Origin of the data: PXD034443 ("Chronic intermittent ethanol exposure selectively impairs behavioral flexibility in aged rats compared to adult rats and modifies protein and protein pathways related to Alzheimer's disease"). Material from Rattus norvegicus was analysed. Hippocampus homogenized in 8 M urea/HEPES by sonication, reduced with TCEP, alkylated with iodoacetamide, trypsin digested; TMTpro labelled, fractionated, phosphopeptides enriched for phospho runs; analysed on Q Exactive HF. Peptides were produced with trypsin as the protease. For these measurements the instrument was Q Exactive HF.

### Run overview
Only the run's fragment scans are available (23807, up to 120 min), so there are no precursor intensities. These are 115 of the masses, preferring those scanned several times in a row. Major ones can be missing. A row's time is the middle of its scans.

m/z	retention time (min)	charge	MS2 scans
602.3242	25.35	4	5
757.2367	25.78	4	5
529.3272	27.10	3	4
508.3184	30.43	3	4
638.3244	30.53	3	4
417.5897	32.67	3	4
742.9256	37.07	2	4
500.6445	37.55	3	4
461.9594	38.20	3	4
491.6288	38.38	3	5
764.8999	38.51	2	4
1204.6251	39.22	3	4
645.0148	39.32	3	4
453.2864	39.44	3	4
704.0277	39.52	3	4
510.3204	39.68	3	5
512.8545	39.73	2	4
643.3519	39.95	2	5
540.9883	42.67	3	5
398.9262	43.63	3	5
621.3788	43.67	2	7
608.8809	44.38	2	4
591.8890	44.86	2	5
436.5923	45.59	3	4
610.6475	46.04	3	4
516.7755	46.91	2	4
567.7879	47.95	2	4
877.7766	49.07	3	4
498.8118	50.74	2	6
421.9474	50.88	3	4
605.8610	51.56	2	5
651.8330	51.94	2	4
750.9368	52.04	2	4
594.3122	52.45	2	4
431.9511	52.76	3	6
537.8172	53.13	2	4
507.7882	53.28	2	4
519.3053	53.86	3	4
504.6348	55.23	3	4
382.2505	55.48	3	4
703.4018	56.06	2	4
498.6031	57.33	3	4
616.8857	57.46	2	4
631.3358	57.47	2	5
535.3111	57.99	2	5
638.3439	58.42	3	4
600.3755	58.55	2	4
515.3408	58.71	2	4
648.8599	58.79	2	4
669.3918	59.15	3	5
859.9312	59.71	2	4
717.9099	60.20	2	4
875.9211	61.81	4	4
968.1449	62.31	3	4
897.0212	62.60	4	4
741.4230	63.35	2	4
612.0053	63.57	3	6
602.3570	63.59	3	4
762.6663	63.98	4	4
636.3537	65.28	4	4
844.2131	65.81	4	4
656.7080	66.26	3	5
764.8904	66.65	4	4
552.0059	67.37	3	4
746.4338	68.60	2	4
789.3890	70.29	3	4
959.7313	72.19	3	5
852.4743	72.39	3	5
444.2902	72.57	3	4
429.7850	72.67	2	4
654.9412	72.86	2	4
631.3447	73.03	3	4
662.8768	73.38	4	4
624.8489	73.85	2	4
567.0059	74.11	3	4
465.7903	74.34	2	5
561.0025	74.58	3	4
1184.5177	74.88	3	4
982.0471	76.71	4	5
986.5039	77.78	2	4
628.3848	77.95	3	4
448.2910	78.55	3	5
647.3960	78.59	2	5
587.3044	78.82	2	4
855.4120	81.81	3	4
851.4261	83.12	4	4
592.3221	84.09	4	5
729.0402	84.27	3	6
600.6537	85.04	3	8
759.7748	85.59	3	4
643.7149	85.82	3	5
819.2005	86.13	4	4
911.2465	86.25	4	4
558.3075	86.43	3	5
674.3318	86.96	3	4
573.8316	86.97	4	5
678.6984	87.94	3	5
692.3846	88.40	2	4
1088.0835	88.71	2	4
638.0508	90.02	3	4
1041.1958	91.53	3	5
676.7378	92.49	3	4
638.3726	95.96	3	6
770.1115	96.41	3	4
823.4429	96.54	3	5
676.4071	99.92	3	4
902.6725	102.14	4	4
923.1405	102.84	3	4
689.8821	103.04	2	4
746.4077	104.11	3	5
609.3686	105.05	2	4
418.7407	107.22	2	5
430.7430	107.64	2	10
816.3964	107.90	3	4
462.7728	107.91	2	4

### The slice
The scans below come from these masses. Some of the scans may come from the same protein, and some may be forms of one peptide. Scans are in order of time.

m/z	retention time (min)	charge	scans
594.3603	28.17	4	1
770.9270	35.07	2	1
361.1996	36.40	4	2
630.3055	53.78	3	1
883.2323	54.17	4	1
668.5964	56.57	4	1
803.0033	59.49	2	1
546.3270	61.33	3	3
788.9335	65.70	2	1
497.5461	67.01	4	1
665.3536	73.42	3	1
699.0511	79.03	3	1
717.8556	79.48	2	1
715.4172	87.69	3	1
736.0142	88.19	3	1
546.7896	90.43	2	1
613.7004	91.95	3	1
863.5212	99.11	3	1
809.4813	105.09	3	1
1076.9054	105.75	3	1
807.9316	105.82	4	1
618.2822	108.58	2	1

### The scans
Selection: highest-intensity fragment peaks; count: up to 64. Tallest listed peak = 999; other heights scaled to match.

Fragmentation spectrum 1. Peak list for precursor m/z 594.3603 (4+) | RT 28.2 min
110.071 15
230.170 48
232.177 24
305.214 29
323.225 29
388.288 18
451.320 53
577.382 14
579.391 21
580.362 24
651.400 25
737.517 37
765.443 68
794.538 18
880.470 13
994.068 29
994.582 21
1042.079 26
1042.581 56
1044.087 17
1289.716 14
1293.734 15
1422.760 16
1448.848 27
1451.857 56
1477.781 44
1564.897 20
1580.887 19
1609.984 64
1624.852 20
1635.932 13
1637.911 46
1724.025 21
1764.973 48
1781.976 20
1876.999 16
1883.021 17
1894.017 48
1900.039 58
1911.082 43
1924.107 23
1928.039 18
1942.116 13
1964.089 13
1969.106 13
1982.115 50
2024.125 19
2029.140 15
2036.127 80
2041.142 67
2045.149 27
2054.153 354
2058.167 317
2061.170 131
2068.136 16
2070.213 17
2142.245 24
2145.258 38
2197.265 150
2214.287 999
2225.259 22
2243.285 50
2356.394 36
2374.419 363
ID: [+304.2071]-K[+304.2071]GPGK[+304.2071]NDNAEK[+304.2071], probability 0.90
Protein: RAN binding protein 1 (Ranbp1, D4A2G9)
Peak labels:
451.320 → y1
580.362 → y2
651.400 → y3
765.443 → y4
880.470 → y5
1580.887 → y9
1637.911 → y10
737.517 → b1
794.538 → b2
1609.984 → b7
1724.025 → b8
1924.107 → b10
2374.419 → parent
305.214 → whole tag

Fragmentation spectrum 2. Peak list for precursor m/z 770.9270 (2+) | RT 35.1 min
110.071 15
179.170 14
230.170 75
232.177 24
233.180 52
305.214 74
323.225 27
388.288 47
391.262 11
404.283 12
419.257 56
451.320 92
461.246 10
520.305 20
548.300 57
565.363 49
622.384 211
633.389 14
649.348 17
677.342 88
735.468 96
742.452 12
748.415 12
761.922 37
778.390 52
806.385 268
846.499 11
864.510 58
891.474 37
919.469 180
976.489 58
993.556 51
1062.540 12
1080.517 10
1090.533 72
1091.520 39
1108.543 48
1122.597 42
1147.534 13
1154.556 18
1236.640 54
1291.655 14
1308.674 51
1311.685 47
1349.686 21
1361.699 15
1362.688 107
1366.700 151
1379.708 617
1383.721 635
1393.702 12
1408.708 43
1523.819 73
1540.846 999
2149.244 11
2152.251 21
ID: [+304.2071]-NEEEIGNK[+304.2071], probability 0.99
Protein: RUN and FYVE domain containing 2 (Rufy2, A0A0G2K4D6)
Peak labels:
451.320 → y1
565.363 → y2
622.384 → y3
735.468 → y4
864.510 → y5
993.556 → y6
1122.597 → y7
419.257 → b1
548.300 → b2
677.342 → b3
806.385 → b4
919.469 → b5
976.489 → b6
1090.533 → b7
846.499 → y5-H2O
391.262 → a1
520.305 → a2
649.348 → a3
778.390 → a4
891.474 → a5
1062.540 → a7
761.922 → parent-H2O 2+
1540.846 → parent
305.214 → whole tag

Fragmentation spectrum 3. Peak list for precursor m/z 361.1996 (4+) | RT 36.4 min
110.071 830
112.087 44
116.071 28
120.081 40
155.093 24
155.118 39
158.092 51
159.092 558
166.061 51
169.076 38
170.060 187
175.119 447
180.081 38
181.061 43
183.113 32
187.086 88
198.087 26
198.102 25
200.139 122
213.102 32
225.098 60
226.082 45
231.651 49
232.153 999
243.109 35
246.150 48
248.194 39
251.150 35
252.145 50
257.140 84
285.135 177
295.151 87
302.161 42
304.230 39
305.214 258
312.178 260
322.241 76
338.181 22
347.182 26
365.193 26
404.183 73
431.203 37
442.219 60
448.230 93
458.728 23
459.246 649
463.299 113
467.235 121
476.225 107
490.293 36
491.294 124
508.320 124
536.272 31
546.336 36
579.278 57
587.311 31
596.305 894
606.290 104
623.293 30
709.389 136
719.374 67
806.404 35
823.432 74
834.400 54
ID: [+304.2071]-WQNIHFHR, probability 0.99
Protein: Calcium/calmodulin-dependent protein kinase type II subunit delta (Camk2d, P15791)
Peak labels:
175.119 → y1
312.178 → y2
459.246 → y3
596.305 → y4
709.389 → y5
823.432 → y6
491.294 → b1
158.092 → y1-NH3
295.151 → y2-NH3
442.219 → y3-NH3
579.278 → y4-NH3
806.404 → y6-NH3
463.299 → a1
243.109 → QN internal
251.150 → IH internal
257.140 → HF-CO internal
285.135 → HF internal
365.193 → NIH internal
110.071 → imm. H
112.087 → imm. R-NH3
120.081 → imm. F
159.092 → imm. W
305.214 → whole tag

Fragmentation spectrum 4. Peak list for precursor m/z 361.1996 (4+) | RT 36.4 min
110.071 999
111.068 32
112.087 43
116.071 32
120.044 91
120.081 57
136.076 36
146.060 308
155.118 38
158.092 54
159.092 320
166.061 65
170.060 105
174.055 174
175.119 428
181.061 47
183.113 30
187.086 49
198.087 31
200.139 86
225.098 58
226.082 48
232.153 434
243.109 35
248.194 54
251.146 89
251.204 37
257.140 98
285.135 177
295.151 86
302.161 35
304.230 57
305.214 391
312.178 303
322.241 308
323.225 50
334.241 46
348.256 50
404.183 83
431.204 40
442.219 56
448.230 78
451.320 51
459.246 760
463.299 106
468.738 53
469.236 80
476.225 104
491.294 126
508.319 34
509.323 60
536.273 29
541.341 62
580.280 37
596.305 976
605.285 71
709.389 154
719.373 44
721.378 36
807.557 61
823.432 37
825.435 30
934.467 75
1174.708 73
Same precursor as scan 3 and at about the same time. The peaks in common include that scan's b1, y1, y2, y3, y4, y5 and y6.
ID: [+304.2071]-WQNIHFHR, probability 0.99
Protein: Calcium/calmodulin-dependent protein kinase type II subunit delta (Camk2d, P15791)
Peak labels:
175.119 → y1
312.178 → y2
459.246 → y3
596.305 → y4
709.389 → y5
823.432 → y6
491.294 → b1
158.092 → y1-NH3
295.151 → y2-NH3
442.219 → y3-NH3
934.467 → y7-NH3
463.299 → a1
243.109 → QN internal
257.140 → HF-CO internal
285.135 → HF internal
110.071 → imm. H
112.087 → imm. R-NH3
120.081 → imm. F
159.092 → imm. W
305.214 → whole tag

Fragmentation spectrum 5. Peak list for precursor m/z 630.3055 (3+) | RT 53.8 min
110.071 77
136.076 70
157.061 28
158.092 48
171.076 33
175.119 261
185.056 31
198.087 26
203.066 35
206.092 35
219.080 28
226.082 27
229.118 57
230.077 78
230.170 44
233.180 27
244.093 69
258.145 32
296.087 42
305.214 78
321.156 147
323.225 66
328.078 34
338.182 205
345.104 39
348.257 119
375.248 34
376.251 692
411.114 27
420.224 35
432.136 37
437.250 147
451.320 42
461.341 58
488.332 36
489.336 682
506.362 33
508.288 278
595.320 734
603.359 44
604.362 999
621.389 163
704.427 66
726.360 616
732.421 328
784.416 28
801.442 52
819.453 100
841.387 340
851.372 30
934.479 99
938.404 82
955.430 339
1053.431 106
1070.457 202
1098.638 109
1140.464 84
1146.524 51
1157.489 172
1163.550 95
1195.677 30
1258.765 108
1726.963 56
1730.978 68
ID: [+304.2071]-ALDQSDNDMSAVYR, probability 0.99
Protein: Cytokine-like nuclear factor N-PAC (Glyr1, Q5RKH0)
Peak labels:
175.119 → y1
338.182 → y2
437.250 → y3
508.288 → y4
595.320 → y5
726.360 → y6
841.387 → y7
955.430 → y8
1070.457 → y9
1157.489 → y10
376.251 → b1
489.336 → b2
604.362 → b3
732.421 → b4
819.453 → b5
934.479 → b6
1163.550 → b8
158.092 → y1-NH3
321.156 → y2-NH3
420.224 → y3-NH3
938.404 → y8-NH3
1053.431 → y9-NH3
1140.464 → y10-NH3
801.442 → b5-H2O
1146.524 → b8-NH3
348.257 → a1
461.341 → a2
704.427 → a4
185.056 → SD-H2O internal
203.066 → SD internal
219.080 → MS internal
229.118 → LD internal
230.077 → DN internal
244.093 → DQ internal
258.145 → SAV internal
345.104 → DND internal
432.136 → SDND internal
136.076 → imm. Y
305.214 → whole tag

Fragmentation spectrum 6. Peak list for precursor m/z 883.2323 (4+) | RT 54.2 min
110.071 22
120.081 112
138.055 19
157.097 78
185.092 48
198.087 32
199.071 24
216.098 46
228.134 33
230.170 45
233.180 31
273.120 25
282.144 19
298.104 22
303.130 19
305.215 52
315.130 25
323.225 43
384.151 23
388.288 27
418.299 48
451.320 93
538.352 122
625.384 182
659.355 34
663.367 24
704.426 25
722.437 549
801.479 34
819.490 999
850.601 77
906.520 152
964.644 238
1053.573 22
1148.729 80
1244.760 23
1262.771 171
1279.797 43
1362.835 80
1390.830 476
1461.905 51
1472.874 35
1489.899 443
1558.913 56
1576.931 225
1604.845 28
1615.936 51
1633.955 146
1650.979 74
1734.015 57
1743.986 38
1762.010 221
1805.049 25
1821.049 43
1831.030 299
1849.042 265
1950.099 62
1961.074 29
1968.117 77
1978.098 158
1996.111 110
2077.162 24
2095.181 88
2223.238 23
ID: [+304.2071]-LK[+304.2071]NPSNQVSGQSFVQADSQSPPSSK[+304.2071], probability 0.99
Protein: Mitochondrial poly(A) polymerase (Mtpap, D3ZPN5)
Peak labels:
451.320 → y1
538.352 → y2
625.384 → y3
722.437 → y4
819.490 → y5
906.520 → y6
418.299 → b1
850.601 → b2
964.644 → b3
1148.729 → b5
1262.771 → b6
1390.830 → b7
1489.899 → b8
1576.931 → b9
1633.955 → b10
1762.010 → b11
1849.042 → b12
1996.111 → b13
2095.181 → b14
2223.238 → b15
704.426 → y4-H2O
801.479 → y5-H2O
1244.760 → b6-H2O
1472.874 → b8-NH3
1558.913 → b9-H2O
1615.936 → b10-H2O
1743.986 → b11-H2O
1831.030 → b12-H2O
1978.098 → b13-H2O
2077.162 → b14-H2O
1362.835 → a7
1461.905 → a8
1734.015 → a11
1821.049 → a12
1968.117 → a13
157.097 → PS-CO internal
185.092 → PS internal
198.087 → QS-H2O internal
216.098 → QS internal
228.134 → QV internal
273.120 → SGQ internal
282.144 → SPP internal
303.130 → SQS internal
315.130 → QAD internal
120.081 → imm. F
305.215 → whole tag

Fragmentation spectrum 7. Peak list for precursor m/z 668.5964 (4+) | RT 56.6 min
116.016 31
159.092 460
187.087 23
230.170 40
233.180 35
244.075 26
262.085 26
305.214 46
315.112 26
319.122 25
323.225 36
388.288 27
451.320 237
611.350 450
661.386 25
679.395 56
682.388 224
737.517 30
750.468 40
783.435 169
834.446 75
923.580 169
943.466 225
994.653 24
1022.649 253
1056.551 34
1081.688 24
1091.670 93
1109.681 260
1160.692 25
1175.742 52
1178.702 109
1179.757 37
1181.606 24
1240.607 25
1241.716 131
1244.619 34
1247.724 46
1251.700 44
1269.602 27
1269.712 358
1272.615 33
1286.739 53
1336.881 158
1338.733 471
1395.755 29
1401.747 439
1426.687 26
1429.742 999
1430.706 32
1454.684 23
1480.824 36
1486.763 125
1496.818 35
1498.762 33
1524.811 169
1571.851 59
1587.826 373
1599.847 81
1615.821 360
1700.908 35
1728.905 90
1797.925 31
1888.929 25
ID: [+304.2071]-K[+304.2071]GEVSC[+57.0215]C[+57.0215]WIC[+57.0215]TAC[+57.0215]K[+304.2071], probability 0.99
Protein: Metabotropic glutamate receptor 1 (Grm1, P23385)
Peak labels:
451.320 → y1
611.350 → y2
682.388 → y3
783.435 → y4
943.466 → y5
1056.551 → y6
737.517 → b1
923.580 → b3
1022.649 → b4
1109.681 → b5
1269.712 → b6
1429.742 → b7
1615.821 → b8
1728.905 → b9
1888.929 → b10
1091.670 → b5-H2O
1251.700 → b6-H2O
994.653 → a4
1081.688 → a5
1241.716 → a6
1401.747 → a7
1587.826 → a8
1700.908 → a9
244.075 → C[+57.0215]T-H2O internal
262.085 → C[+57.0215]T internal
159.092 → imm. W
305.214 → whole tag

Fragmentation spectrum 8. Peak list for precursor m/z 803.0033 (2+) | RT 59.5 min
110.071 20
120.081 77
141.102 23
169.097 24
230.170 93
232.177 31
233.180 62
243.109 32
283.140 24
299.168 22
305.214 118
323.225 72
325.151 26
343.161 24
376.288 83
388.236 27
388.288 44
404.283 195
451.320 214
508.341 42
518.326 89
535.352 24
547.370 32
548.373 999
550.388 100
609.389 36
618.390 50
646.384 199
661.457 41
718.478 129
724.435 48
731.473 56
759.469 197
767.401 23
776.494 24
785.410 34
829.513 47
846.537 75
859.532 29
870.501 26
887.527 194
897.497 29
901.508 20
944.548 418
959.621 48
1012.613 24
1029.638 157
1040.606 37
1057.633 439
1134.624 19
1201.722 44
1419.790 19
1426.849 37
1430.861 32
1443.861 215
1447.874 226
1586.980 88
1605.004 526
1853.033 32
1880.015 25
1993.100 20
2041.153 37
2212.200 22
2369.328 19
ID: [+304.2071]-VNQLQGIPK[+304.2071], probability 0.99
Protein: Plakophilin-2 (Pkp2, F1M7L9)
Peak labels:
451.320 → y1
548.373 → y2
661.457 → y3
718.478 → y4
846.537 → y5
959.621 → y6
1201.722 → y8
404.283 → b1
518.326 → b2
646.384 → b3
759.469 → b4
887.527 → b5
944.548 → b6
1057.633 → b7
829.513 → y5-NH3
870.501 → b5-NH3
1040.606 → b7-NH3
376.288 → a1
618.390 → a3
731.473 → a4
859.532 → a5
1029.638 → a7
1605.004 → parent
243.109 → NQ internal
305.214 → whole tag

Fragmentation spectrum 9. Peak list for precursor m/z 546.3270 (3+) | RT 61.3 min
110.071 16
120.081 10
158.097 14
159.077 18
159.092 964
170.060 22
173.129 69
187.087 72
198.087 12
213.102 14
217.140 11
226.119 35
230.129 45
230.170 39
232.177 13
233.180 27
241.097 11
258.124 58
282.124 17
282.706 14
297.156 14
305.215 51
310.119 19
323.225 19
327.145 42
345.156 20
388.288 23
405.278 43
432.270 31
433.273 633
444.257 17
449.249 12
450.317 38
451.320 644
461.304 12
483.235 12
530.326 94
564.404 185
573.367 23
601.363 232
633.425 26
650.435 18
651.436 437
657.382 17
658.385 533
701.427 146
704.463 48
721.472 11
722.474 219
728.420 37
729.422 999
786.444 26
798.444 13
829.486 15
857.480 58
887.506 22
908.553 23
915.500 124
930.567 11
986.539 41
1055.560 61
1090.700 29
ID: [+304.2071]-QPAGAWASIK[+304.2071], probability 0.99
Protein: A-kinase anchor protein 5 (Akap5, P24587)
Peak labels:
451.320 → y1
564.404 → y2
282.706 → y2 2+
651.436 → y3
722.474 → y4
908.553 → y5
433.273 → b1
530.326 → b2
601.363 → b3
658.385 → b4
729.422 → b5
915.500 → b6
986.539 → b7
633.425 → y3-H2O
704.463 → y4-H2O
1055.560 → b8-H2O
405.278 → a1
573.367 → a3
701.427 → a5
887.506 → a6
159.077 → AS internal
226.119 → PAG internal
230.129 → AW-CO internal
258.124 → AW internal
297.156 → PAGA internal
327.145 → WAS-H2O internal
345.156 → WAS internal
483.235 → PAGAW internal
159.092 → imm. W
305.215 → whole tag

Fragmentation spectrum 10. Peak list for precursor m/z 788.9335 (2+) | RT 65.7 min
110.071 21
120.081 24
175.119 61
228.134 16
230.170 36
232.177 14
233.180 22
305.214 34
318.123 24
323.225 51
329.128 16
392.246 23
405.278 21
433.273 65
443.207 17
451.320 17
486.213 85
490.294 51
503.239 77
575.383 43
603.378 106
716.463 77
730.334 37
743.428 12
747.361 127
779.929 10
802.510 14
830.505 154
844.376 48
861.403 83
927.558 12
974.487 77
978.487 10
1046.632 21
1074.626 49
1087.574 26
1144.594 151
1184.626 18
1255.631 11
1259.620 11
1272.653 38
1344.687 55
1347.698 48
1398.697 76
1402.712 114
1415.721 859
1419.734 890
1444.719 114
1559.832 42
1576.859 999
ID: [+304.2071]-QGIINPFPAC[+57.0215]R, probability 0.99
Protein: Kinesin family member 21A (Kif21a, D4A1V5)
Peak labels:
175.119 → y1
503.239 → y4
747.361 → y6
861.403 → y7
974.487 → y8
1087.574 → y9
1144.594 → y10
433.273 → b1
490.294 → b2
603.378 → b3
716.463 → b4
830.505 → b5
927.558 → b6
1074.626 → b7
318.123 → y2-NH3
486.213 → y4-NH3
730.334 → y6-NH3
844.376 → y7-NH3
405.278 → a1
575.383 → a3
802.510 → a5
1046.632 → a7
779.929 → parent-H2O 2+
1576.859 → parent
329.128 → PAC[+57.0215] internal
120.081 → imm. F
305.214 → whole tag

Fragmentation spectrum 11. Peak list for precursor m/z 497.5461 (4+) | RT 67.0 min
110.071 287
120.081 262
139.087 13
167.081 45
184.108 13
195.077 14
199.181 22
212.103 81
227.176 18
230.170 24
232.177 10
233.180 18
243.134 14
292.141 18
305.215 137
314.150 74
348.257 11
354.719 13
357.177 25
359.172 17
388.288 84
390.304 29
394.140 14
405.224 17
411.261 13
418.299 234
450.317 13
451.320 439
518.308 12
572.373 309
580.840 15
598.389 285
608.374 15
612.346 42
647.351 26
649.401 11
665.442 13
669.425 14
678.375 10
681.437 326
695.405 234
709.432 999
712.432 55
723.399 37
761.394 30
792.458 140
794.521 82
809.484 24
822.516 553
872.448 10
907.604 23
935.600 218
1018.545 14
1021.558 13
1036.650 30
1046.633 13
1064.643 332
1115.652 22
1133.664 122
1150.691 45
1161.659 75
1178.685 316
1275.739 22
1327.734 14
ID: [+304.2071]-LPGHLLENPNFK[+304.2071], probability 0.99
Protein: Metabotropic glutamate receptor 1 (Grm1, P23385)
Peak labels:
451.320 → y1
598.389 → y2
712.432 → y3
809.484 → y4
418.299 → b1
572.373 → b3
709.432 → b4
822.516 → b5
935.600 → b6
1064.643 → b7
1178.685 → b8
1275.739 → b9
792.458 → y4-NH3
1046.633 → b7-H2O
1161.659 → b8-NH3
580.840 → b8-H2O 2+
390.304 → a1
681.437 → a4
794.521 → a5
907.604 → a6
1036.650 → a7
1150.691 → a8
184.108 → NP-CO internal
199.181 → LL-CO internal
212.103 → NP internal
227.176 → LL internal
243.134 → LE internal
292.141 → PGH internal
357.177 → LEN internal
359.172 → PNF internal
405.224 → PGHL internal
518.308 → PGHLL internal
647.351 → PGHLLE internal
110.071 → imm. H
120.081 → imm. F
305.215 → whole tag

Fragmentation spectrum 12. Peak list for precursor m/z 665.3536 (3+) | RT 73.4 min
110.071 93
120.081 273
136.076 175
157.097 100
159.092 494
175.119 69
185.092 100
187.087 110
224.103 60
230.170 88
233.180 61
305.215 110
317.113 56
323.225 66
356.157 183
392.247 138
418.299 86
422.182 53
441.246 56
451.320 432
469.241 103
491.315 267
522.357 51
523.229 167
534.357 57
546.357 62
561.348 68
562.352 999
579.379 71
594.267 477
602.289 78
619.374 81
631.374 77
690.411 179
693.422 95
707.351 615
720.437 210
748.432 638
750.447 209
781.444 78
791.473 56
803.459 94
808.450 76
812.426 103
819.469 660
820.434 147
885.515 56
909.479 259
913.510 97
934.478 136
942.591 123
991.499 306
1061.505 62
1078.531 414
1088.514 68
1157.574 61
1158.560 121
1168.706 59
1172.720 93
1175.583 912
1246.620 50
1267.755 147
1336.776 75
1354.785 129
ID: [+304.2071]-SVAWAPSGNLLATC[+57.0215]SR, probability 0.99
Protein: Probable cytosolic iron-sulfur protein assembly protein CIAO1 (Ciao1, Q5M7T1)
Peak labels:
175.119 → y1
422.182 → y3
523.229 → y4
594.267 → y5
707.351 → y6
820.434 → y7
934.478 → y8
991.499 → y9
1078.531 → y10
1175.583 → y11
1246.620 → y12
392.247 → b1
491.315 → b2
562.352 → b3
748.432 → b4
819.469 → b5
1061.505 → y10-NH3
1158.560 → y11-NH3
534.357 → a3
720.437 → a4
791.473 → a5
157.097 → PS-CO internal
185.092 → PS internal
356.157 → PSGN internal
469.241 → PSGNL internal
159.092 → imm. W
305.215 → whole tag

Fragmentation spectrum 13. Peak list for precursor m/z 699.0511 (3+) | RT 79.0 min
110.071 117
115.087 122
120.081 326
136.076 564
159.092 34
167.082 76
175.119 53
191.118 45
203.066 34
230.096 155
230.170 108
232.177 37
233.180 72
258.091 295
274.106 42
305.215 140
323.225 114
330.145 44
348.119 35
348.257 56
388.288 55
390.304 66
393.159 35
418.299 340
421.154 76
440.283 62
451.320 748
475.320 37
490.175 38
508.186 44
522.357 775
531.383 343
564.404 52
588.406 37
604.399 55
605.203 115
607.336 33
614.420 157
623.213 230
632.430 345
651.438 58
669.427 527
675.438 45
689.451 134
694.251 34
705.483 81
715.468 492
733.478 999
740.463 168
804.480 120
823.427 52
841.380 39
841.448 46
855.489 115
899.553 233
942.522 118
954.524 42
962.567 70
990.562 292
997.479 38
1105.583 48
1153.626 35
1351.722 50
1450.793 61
ID: [+304.2071]-LITTPC[+57.0215]YSDAFAK[+304.2071], probability 0.99
Protein: AP-3 complex subunit delta-1 (Ap3d1, F7F0K5)
Peak labels:
451.320 → y1
522.357 → y2
669.427 → y3
740.463 → y4
855.489 → y5
942.522 → y6
1105.583 → y7
418.299 → b1
531.383 → b2
632.430 → b3
733.478 → b4
990.562 → b6
1153.626 → b7
614.420 → b3-H2O
715.468 → b4-H2O
390.304 → a1
705.483 → a4
962.567 → a6
203.066 → SD internal
230.096 → PC[+57.0215]-CO internal
258.091 → PC[+57.0215] internal
274.106 → SDA internal
421.154 → PC[+57.0215]Y internal
508.186 → PC[+57.0215]YS internal
623.213 → PC[+57.0215]YSD internal
694.251 → PC[+57.0215]YSDA internal
120.081 → imm. F
136.076 → imm. Y
305.215 → whole tag

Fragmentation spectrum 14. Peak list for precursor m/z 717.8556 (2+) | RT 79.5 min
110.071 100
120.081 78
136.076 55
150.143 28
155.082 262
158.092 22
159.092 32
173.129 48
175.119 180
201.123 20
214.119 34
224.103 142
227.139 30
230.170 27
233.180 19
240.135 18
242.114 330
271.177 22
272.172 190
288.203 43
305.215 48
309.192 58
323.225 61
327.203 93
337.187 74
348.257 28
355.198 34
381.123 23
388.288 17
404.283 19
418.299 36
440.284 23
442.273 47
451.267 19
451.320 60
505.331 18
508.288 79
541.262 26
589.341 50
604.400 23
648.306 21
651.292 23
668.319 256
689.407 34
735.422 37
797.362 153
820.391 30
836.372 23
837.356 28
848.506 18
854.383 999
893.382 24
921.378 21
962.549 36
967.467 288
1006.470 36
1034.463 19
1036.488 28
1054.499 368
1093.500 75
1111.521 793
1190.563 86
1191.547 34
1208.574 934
ID: [+42.0106]-AIPGSLGEC[+57.0215]GYIR, probability 0.99
Protein: Plakophilin-2 (Pkp2, F1M7L9)
Peak labels:
175.119 → y1
288.203 → y2
451.267 → y3
508.288 → y4
668.319 → y5
797.362 → y6
854.383 → y7
967.467 → y8
1054.499 → y9
1111.521 → y10
1208.574 → y11
227.139 → b2
158.092 → y1-NH3
271.177 → y2-NH3
651.292 → y5-NH3
836.372 → y7-H2O
837.356 → y7-NH3
1036.488 → y9-H2O
1093.500 → y10-H2O
1190.563 → y11-H2O
1191.547 → y11-NH3
155.082 → PG internal
173.129 → SL-CO internal
201.123 → SL internal
224.103 → PGS-H2O internal
242.114 → PGS internal
355.198 → IPGS internal
381.123 → C[+57.0215]GY internal
541.262 → PGSLGE internal
136.076 → imm. Y

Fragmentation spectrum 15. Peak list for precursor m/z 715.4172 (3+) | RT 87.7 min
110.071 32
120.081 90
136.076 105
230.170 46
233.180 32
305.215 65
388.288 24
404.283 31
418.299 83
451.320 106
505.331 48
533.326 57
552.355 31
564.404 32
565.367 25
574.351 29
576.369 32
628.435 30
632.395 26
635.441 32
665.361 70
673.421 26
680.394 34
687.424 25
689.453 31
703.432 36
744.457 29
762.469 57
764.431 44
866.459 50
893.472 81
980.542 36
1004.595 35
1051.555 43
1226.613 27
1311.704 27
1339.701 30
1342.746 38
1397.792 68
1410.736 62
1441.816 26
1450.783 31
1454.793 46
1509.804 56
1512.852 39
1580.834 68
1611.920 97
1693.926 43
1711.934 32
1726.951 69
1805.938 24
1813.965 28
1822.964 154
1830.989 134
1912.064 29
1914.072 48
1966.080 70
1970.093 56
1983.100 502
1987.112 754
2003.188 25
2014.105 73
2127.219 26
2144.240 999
ID: no peptide assigned

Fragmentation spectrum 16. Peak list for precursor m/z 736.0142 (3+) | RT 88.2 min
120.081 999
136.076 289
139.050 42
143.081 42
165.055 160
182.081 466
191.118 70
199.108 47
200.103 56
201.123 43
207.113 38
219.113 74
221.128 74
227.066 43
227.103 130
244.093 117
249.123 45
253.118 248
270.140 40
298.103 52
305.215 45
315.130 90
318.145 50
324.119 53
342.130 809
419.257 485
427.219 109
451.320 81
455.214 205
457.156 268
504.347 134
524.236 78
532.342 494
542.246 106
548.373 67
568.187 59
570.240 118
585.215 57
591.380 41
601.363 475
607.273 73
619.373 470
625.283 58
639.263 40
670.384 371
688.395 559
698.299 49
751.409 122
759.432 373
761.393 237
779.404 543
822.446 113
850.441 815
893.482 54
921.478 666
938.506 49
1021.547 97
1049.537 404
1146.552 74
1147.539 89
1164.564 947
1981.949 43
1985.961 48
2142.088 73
ID: [+304.2071]-NISC[+57.0215]AAQDPEDLSTFAY, probability 0.99
Protein: Ankyrin repeat and sterile alpha motif domain-containing protein 1B (Anks1b, P0C6S7)
Peak labels:
182.081 → y1
253.118 → y2
419.257 → b1
532.342 → b2
619.373 → b3
779.404 → b4
850.441 → b5
921.478 → b6
1049.537 → b7
1164.564 → b8
601.363 → b3-H2O
761.393 → b4-H2O
1146.552 → b8-H2O
1147.539 → b8-NH3
504.347 → a2
591.380 → a3
751.409 → a4
822.446 → a5
893.482 → a6
1021.547 → a7
143.081 → AA internal
191.118 → FA-CO internal
199.108 → PE-CO internal
200.103 → AQ internal
201.123 → IS internal
219.113 → FA internal
221.128 → TF-CO internal
227.103 → PE internal
244.093 → QD internal
249.123 → TF internal
315.130 → AQD internal
324.119 → DPE-H2O internal
342.130 → DPE internal
455.214 → PEDL internal
457.156 → DPED internal
542.246 → PEDLS internal
120.081 → imm. F
136.076 → imm. Y
305.215 → whole tag

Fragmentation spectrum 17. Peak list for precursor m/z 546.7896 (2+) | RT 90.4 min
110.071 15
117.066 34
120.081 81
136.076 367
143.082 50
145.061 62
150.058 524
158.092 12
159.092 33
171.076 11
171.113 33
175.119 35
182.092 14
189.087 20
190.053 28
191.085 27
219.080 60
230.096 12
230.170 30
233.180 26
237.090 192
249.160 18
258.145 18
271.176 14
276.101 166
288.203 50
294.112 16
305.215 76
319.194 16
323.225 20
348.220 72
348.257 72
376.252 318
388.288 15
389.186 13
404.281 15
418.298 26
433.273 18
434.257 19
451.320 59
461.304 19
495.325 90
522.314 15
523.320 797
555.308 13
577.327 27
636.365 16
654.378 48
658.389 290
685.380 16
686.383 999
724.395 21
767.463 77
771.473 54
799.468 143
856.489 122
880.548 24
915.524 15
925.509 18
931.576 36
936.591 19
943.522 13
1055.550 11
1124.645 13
ID: [+304.2071]-AFYLGSM, probability 0.98
Protein: Ankyrin repeat and sterile alpha motif domain-containing protein 1B (Anks1b, P0C6S7)
Peak labels:
150.058 → y1
237.090 → y2
294.112 → y3
376.252 → b1
523.320 → b2
686.383 → b3
799.468 → b4
856.489 → b5
943.522 → b6
219.080 → y2-H2O
276.101 → y3-H2O
389.186 → y4-H2O
925.509 → b6-H2O
348.257 → a1
495.325 → a2
658.389 → a3
771.473 → a4
915.524 → a6
117.066 → GS-CO internal
145.061 → GS internal
171.113 → LG internal
258.145 → LGS internal
120.081 → imm. F
136.076 → imm. Y
305.215 → whole tag

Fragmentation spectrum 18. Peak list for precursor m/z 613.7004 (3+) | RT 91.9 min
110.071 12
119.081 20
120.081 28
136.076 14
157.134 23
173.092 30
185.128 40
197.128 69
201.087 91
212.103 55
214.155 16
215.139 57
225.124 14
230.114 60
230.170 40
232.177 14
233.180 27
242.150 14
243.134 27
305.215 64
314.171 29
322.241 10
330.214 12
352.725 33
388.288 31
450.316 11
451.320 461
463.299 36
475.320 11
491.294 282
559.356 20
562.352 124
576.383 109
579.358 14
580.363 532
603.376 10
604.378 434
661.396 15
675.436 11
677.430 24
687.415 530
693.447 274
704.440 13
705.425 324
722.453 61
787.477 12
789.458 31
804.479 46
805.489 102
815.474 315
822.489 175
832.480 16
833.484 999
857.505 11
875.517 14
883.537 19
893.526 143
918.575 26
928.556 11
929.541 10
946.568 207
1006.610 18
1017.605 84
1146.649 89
ID: [+304.2071]-WLTQIAELEK[+304.2071], probability 0.99
Protein: Huntingtin interacting protein 1 (Hip1, A0ABK0LGQ7)
Peak labels:
451.320 → y1
580.363 → y2
693.447 → y3
822.489 → y4
893.526 → y5
1006.610 → y6
491.294 → b1
604.378 → b2
705.425 → b3
833.484 → b4
946.568 → b5
1017.605 → b6
1146.649 → b7
562.352 → y2-H2O
675.436 → y3-H2O
804.479 → y4-H2O
875.517 → y5-H2O
687.415 → b3-H2O
815.474 → b4-H2O
928.556 → b5-H2O
929.541 → b5-NH3
463.299 → a1
576.383 → a2
677.430 → a3
805.489 → a4
918.575 → a5
157.134 → IA-CO internal
173.092 → AE-CO internal
185.128 → IA internal
197.128 → LT-H2O internal
201.087 → AE internal
212.103 → TQ-H2O internal
214.155 → QI-CO internal
215.139 → LT internal
225.124 → EL-H2O internal
230.114 → TQ internal
242.150 → QI internal
243.134 → EL internal
314.171 → IAE internal
305.215 → whole tag

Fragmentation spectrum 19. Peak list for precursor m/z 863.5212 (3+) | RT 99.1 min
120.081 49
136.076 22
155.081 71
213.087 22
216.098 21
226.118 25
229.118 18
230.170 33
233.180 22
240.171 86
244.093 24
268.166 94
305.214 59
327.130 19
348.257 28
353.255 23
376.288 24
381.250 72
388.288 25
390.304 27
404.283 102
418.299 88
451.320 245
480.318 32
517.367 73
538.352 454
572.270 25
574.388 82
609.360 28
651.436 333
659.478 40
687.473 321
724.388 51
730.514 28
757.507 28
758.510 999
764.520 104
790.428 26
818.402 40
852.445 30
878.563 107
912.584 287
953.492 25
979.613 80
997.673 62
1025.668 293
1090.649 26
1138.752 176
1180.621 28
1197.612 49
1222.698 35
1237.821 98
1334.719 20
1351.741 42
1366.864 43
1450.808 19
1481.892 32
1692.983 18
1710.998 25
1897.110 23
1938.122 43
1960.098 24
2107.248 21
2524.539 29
ID: [+304.2071]-VIGLAPGILVEDQTNLLSK[+304.2071], probability 0.99
Protein: Adaptor related protein complex 5 subunit zeta 1 (AABR07035428.2, A0ABK0LWU2)
Peak labels:
451.320 → y1
538.352 → y2
651.436 → y3
764.520 → y4
878.563 → y5
979.613 → y6
1222.698 → y8
1351.741 → y9
1450.808 → y10
404.283 → b1
517.367 → b2
574.388 → b3
687.473 → b4
758.510 → b5
912.584 → b7
1025.668 → b8
1138.752 → b9
1237.821 → b10
1366.864 → b11
1481.892 → b12
1710.998 → b14
1938.122 → b16
1090.649 → y7-NH3
1334.719 → y9-NH3
1692.983 → b14-H2O
376.288 → a1
659.478 → a4
730.514 → a5
997.673 → a8
155.081 → PG internal
216.098 → TN internal
226.118 → APG internal
229.118 → VE internal
244.093 → DQ internal
268.166 → PGI internal
381.250 → PGIL internal
480.318 → PGILV internal
609.360 → PGILVE internal
305.214 → whole tag

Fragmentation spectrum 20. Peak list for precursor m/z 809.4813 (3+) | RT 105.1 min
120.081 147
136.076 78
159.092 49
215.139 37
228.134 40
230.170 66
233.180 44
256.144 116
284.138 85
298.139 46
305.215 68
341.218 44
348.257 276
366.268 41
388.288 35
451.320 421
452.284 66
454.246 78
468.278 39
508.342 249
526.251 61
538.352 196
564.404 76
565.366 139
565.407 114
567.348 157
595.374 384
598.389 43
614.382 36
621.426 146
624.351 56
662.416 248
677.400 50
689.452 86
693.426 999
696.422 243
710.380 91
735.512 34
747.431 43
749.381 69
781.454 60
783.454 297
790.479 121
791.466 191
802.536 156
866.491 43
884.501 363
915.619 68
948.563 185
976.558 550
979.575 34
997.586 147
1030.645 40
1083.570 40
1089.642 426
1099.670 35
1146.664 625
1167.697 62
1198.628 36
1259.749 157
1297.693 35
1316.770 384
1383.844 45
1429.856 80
ID: [+304.2071]-FLQPWLGLGLLTSTGSK[+304.2071], probability 0.99
Protein: Cytochrome P450 4V2 (Cyp4v2, A2RRT9)
Peak labels:
451.320 → y1
538.352 → y2
595.374 → y3
696.422 → y4
783.454 → y5
884.501 → y6
997.586 → y7
1167.697 → y9
452.284 → b1
565.366 → b2
693.426 → b3
790.479 → b4
976.558 → b5
1089.642 → b6
1146.664 → b7
1259.749 → b8
1316.770 → b9
1429.856 → b10
866.491 → y6-H2O
979.575 → y7-H2O
948.563 → a5
215.139 → LT internal
228.134 → GLG internal
256.144 → PW-CO internal
284.138 → PW internal
341.218 → LGLG internal
454.246 → PWLG internal
624.351 → PWLGLG internal
120.081 → imm. F
159.092 → imm. W
305.215 → whole tag

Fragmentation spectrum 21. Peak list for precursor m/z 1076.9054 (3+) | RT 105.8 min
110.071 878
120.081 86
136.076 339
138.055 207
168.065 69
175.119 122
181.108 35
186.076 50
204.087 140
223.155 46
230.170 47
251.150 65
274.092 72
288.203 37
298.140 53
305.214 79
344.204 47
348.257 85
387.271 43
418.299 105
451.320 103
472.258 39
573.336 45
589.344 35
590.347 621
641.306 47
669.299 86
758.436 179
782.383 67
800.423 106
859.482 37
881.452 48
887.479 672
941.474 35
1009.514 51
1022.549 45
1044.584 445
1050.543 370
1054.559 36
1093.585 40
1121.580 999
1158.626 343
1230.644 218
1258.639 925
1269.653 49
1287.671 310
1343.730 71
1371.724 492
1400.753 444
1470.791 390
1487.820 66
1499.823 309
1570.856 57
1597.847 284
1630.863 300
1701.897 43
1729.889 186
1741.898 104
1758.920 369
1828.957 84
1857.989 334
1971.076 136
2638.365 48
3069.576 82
ID: [+304.2071]-LGDPAEYAHLVQMVIENPFLNGEVIR, probability 0.99
Protein: 3-hydroxyacyl-CoA dehydrogenase type-2 (Hsd17b10, O70351)
Peak labels:
175.119 → y1
288.203 → y2
387.271 → y3
573.336 → y5
1044.584 → y9
1158.626 → y10
1287.671 → y11
1400.753 → y12
1499.823 → y13
1630.863 → y14
1758.920 → y15
1857.989 → y16
1971.076 → y17
418.299 → b1
590.347 → b3
758.436 → b5
887.479 → b6
1050.543 → b7
1121.580 → b8
1258.639 → b9
1371.724 → b10
1470.791 → b11
1729.889 → b13
1828.957 → b14
1269.653 → y11-H2O
1741.898 → y15-NH3
2638.365 → b21-H2O
859.482 → a6
1022.549 → a7
1093.585 → a8
1230.644 → a9
1343.730 → a10
1701.897 → a13
223.155 → HL-CO internal
251.150 → HL internal
298.140 → PAE internal
472.258 → LVQM internal
669.299 → PAEYAH internal
110.071 → imm. H
120.081 → imm. F
136.076 → imm. Y
305.214 → whole tag

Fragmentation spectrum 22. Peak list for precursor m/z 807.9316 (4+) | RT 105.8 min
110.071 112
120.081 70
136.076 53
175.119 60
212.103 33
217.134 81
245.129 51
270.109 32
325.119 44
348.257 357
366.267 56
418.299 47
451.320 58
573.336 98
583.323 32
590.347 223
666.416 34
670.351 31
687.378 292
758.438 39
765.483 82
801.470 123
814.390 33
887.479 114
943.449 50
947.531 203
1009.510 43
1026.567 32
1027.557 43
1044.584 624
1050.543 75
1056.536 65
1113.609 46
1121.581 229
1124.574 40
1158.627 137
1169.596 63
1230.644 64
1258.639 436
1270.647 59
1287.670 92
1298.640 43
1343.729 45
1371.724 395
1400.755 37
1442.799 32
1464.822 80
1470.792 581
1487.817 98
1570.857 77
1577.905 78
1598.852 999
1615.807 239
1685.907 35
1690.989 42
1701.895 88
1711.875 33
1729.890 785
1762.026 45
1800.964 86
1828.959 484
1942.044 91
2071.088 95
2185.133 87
Same neutral mass as scan 21, in a different charge state and at about the same time. The peaks in common include scan 21's b13, b14, y1, y5, y9, y10, y11 and y12.
ID: [+304.2071]-LGDPAEYAHLVQMVIENPFLNGEVIR, probability 0.99
Protein: 3-hydroxyacyl-CoA dehydrogenase type-2 (Hsd17b10, O70351)
Peak labels:
175.119 → y1
573.336 → y5
687.378 → y6
947.531 → y8
1044.584 → y9
1158.627 → y10
1287.670 → y11
1400.755 → y12
418.299 → b1
590.347 → b3
758.438 → b5
887.479 → b6
1050.543 → b7
1121.581 → b8
1258.639 → b9
1371.724 → b10
1470.792 → b11
1598.852 → b12
1729.890 → b13
1828.959 → b14
1942.044 → b15
2071.088 → b16
2185.133 → b17
670.351 → y6-NH3
1026.567 → y9-H2O
1027.557 → y9-NH3
1270.647 → y11-NH3
1711.875 → b13-H2O
1230.644 → a9
1343.729 → a10
1442.799 → a11
1570.857 → a12
1701.895 → a13
1800.964 → a14
212.103 → NP internal
217.134 → PF-CO internal
245.129 → PF internal
270.109 → GDP internal
110.071 → imm. H
120.081 → imm. F
136.076 → imm. Y

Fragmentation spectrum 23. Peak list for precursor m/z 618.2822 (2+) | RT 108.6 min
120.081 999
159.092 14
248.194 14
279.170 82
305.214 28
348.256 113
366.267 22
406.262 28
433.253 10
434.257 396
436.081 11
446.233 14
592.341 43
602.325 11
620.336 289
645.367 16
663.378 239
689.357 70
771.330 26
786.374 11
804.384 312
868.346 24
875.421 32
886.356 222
ID: no confident match

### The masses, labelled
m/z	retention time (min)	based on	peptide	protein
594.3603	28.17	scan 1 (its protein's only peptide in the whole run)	[+304.2071]-K[+304.2071]GPGK[+304.2071]NDNAEK[+304.2071]	Ranbp1 (rests on one peptide)
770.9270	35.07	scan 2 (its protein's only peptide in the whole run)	[+304.2071]-NEEEIGNK[+304.2071]	Rufy2 (rests on one peptide)
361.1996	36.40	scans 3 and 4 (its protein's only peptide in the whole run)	[+304.2071]-WQNIHFHR	Camk2d (rests on one peptide)
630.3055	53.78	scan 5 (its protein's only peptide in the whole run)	[+304.2071]-ALDQSDNDMSAVYR	Glyr1 (rests on one peptide)
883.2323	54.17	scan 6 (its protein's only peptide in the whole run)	[+304.2071]-LK[+304.2071]NPSNQVSGQSFVQADSQSPPSSK[+304.2071]	Mtpap (rests on one peptide)
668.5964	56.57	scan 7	[+304.2071]-K[+304.2071]GEVSC[+57.0215]C[+57.0215]WIC[+57.0215]TAC[+57.0215]K[+304.2071]	Grm1
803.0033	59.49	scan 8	[+304.2071]-VNQLQGIPK[+304.2071]	Pkp2
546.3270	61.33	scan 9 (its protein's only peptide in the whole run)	[+304.2071]-QPAGAWASIK[+304.2071]	Akap5 (rests on one peptide)
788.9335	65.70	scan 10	[+304.2071]-QGIINPFPAC[+57.0215]R	Kif21a
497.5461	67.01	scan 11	[+304.2071]-LPGHLLENPNFK[+304.2071]	Grm1
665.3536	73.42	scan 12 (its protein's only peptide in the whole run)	[+304.2071]-SVAWAPSGNLLATC[+57.0215]SR	Ciao1 (rests on one peptide)
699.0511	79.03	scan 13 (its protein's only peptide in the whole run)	[+304.2071]-LITTPC[+57.0215]YSDAFAK[+304.2071]	Ap3d1 (rests on one peptide)
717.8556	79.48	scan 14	[+42.0106]-AIPGSLGEC[+57.0215]GYIR	Pkp2
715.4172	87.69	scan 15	unassigned	-
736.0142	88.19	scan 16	[+304.2071]-NISC[+57.0215]AAQDPEDLSTFAY	Anks1b
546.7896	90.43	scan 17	[+304.2071]-AFYLGSM	Anks1b
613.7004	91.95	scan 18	[+304.2071]-WLTQIAELEK[+304.2071]	Hip1
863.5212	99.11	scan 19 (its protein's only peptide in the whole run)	[+304.2071]-VIGLAPGILVEDQTNLLSK[+304.2071]	Adaptor related protein complex 5 subunit zeta 1 (A0ABK0LWU2) (rests on one peptide)
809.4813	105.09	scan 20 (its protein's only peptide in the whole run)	[+304.2071]-FLQPWLGLGLLTSTGSK[+304.2071]	Cyp4v2 (rests on one peptide)
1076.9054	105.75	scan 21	[+304.2071]-LGDPAEYAHLVQMVIENPFLNGEVIR	Hsd17b10
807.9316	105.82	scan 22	[+304.2071]-LGDPAEYAHLVQMVIENPFLNGEVIR	Hsd17b10
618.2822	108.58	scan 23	unassigned	-

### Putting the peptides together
- Scans 7 and 11: 2 peptides of Metabotropic glutamate receptor 1 (Grm1, P23385). These scans cover residues 380-391 and 538-551 of its 1199 residues.
- Scans 8 and 14: 2 peptides of Plakophilin-2 (Pkp2, F1M7L9). These scans cover residues 2-14 and 360-368 of its 814 residues.
- Scans 16 and 17: 2 peptides of Ankyrin repeat and sterile alpha motif domain-containing protein 1B (Anks1b, P0C6S7). These scans cover residues 1064-1070 and 1132-1148 of its 1260 residues.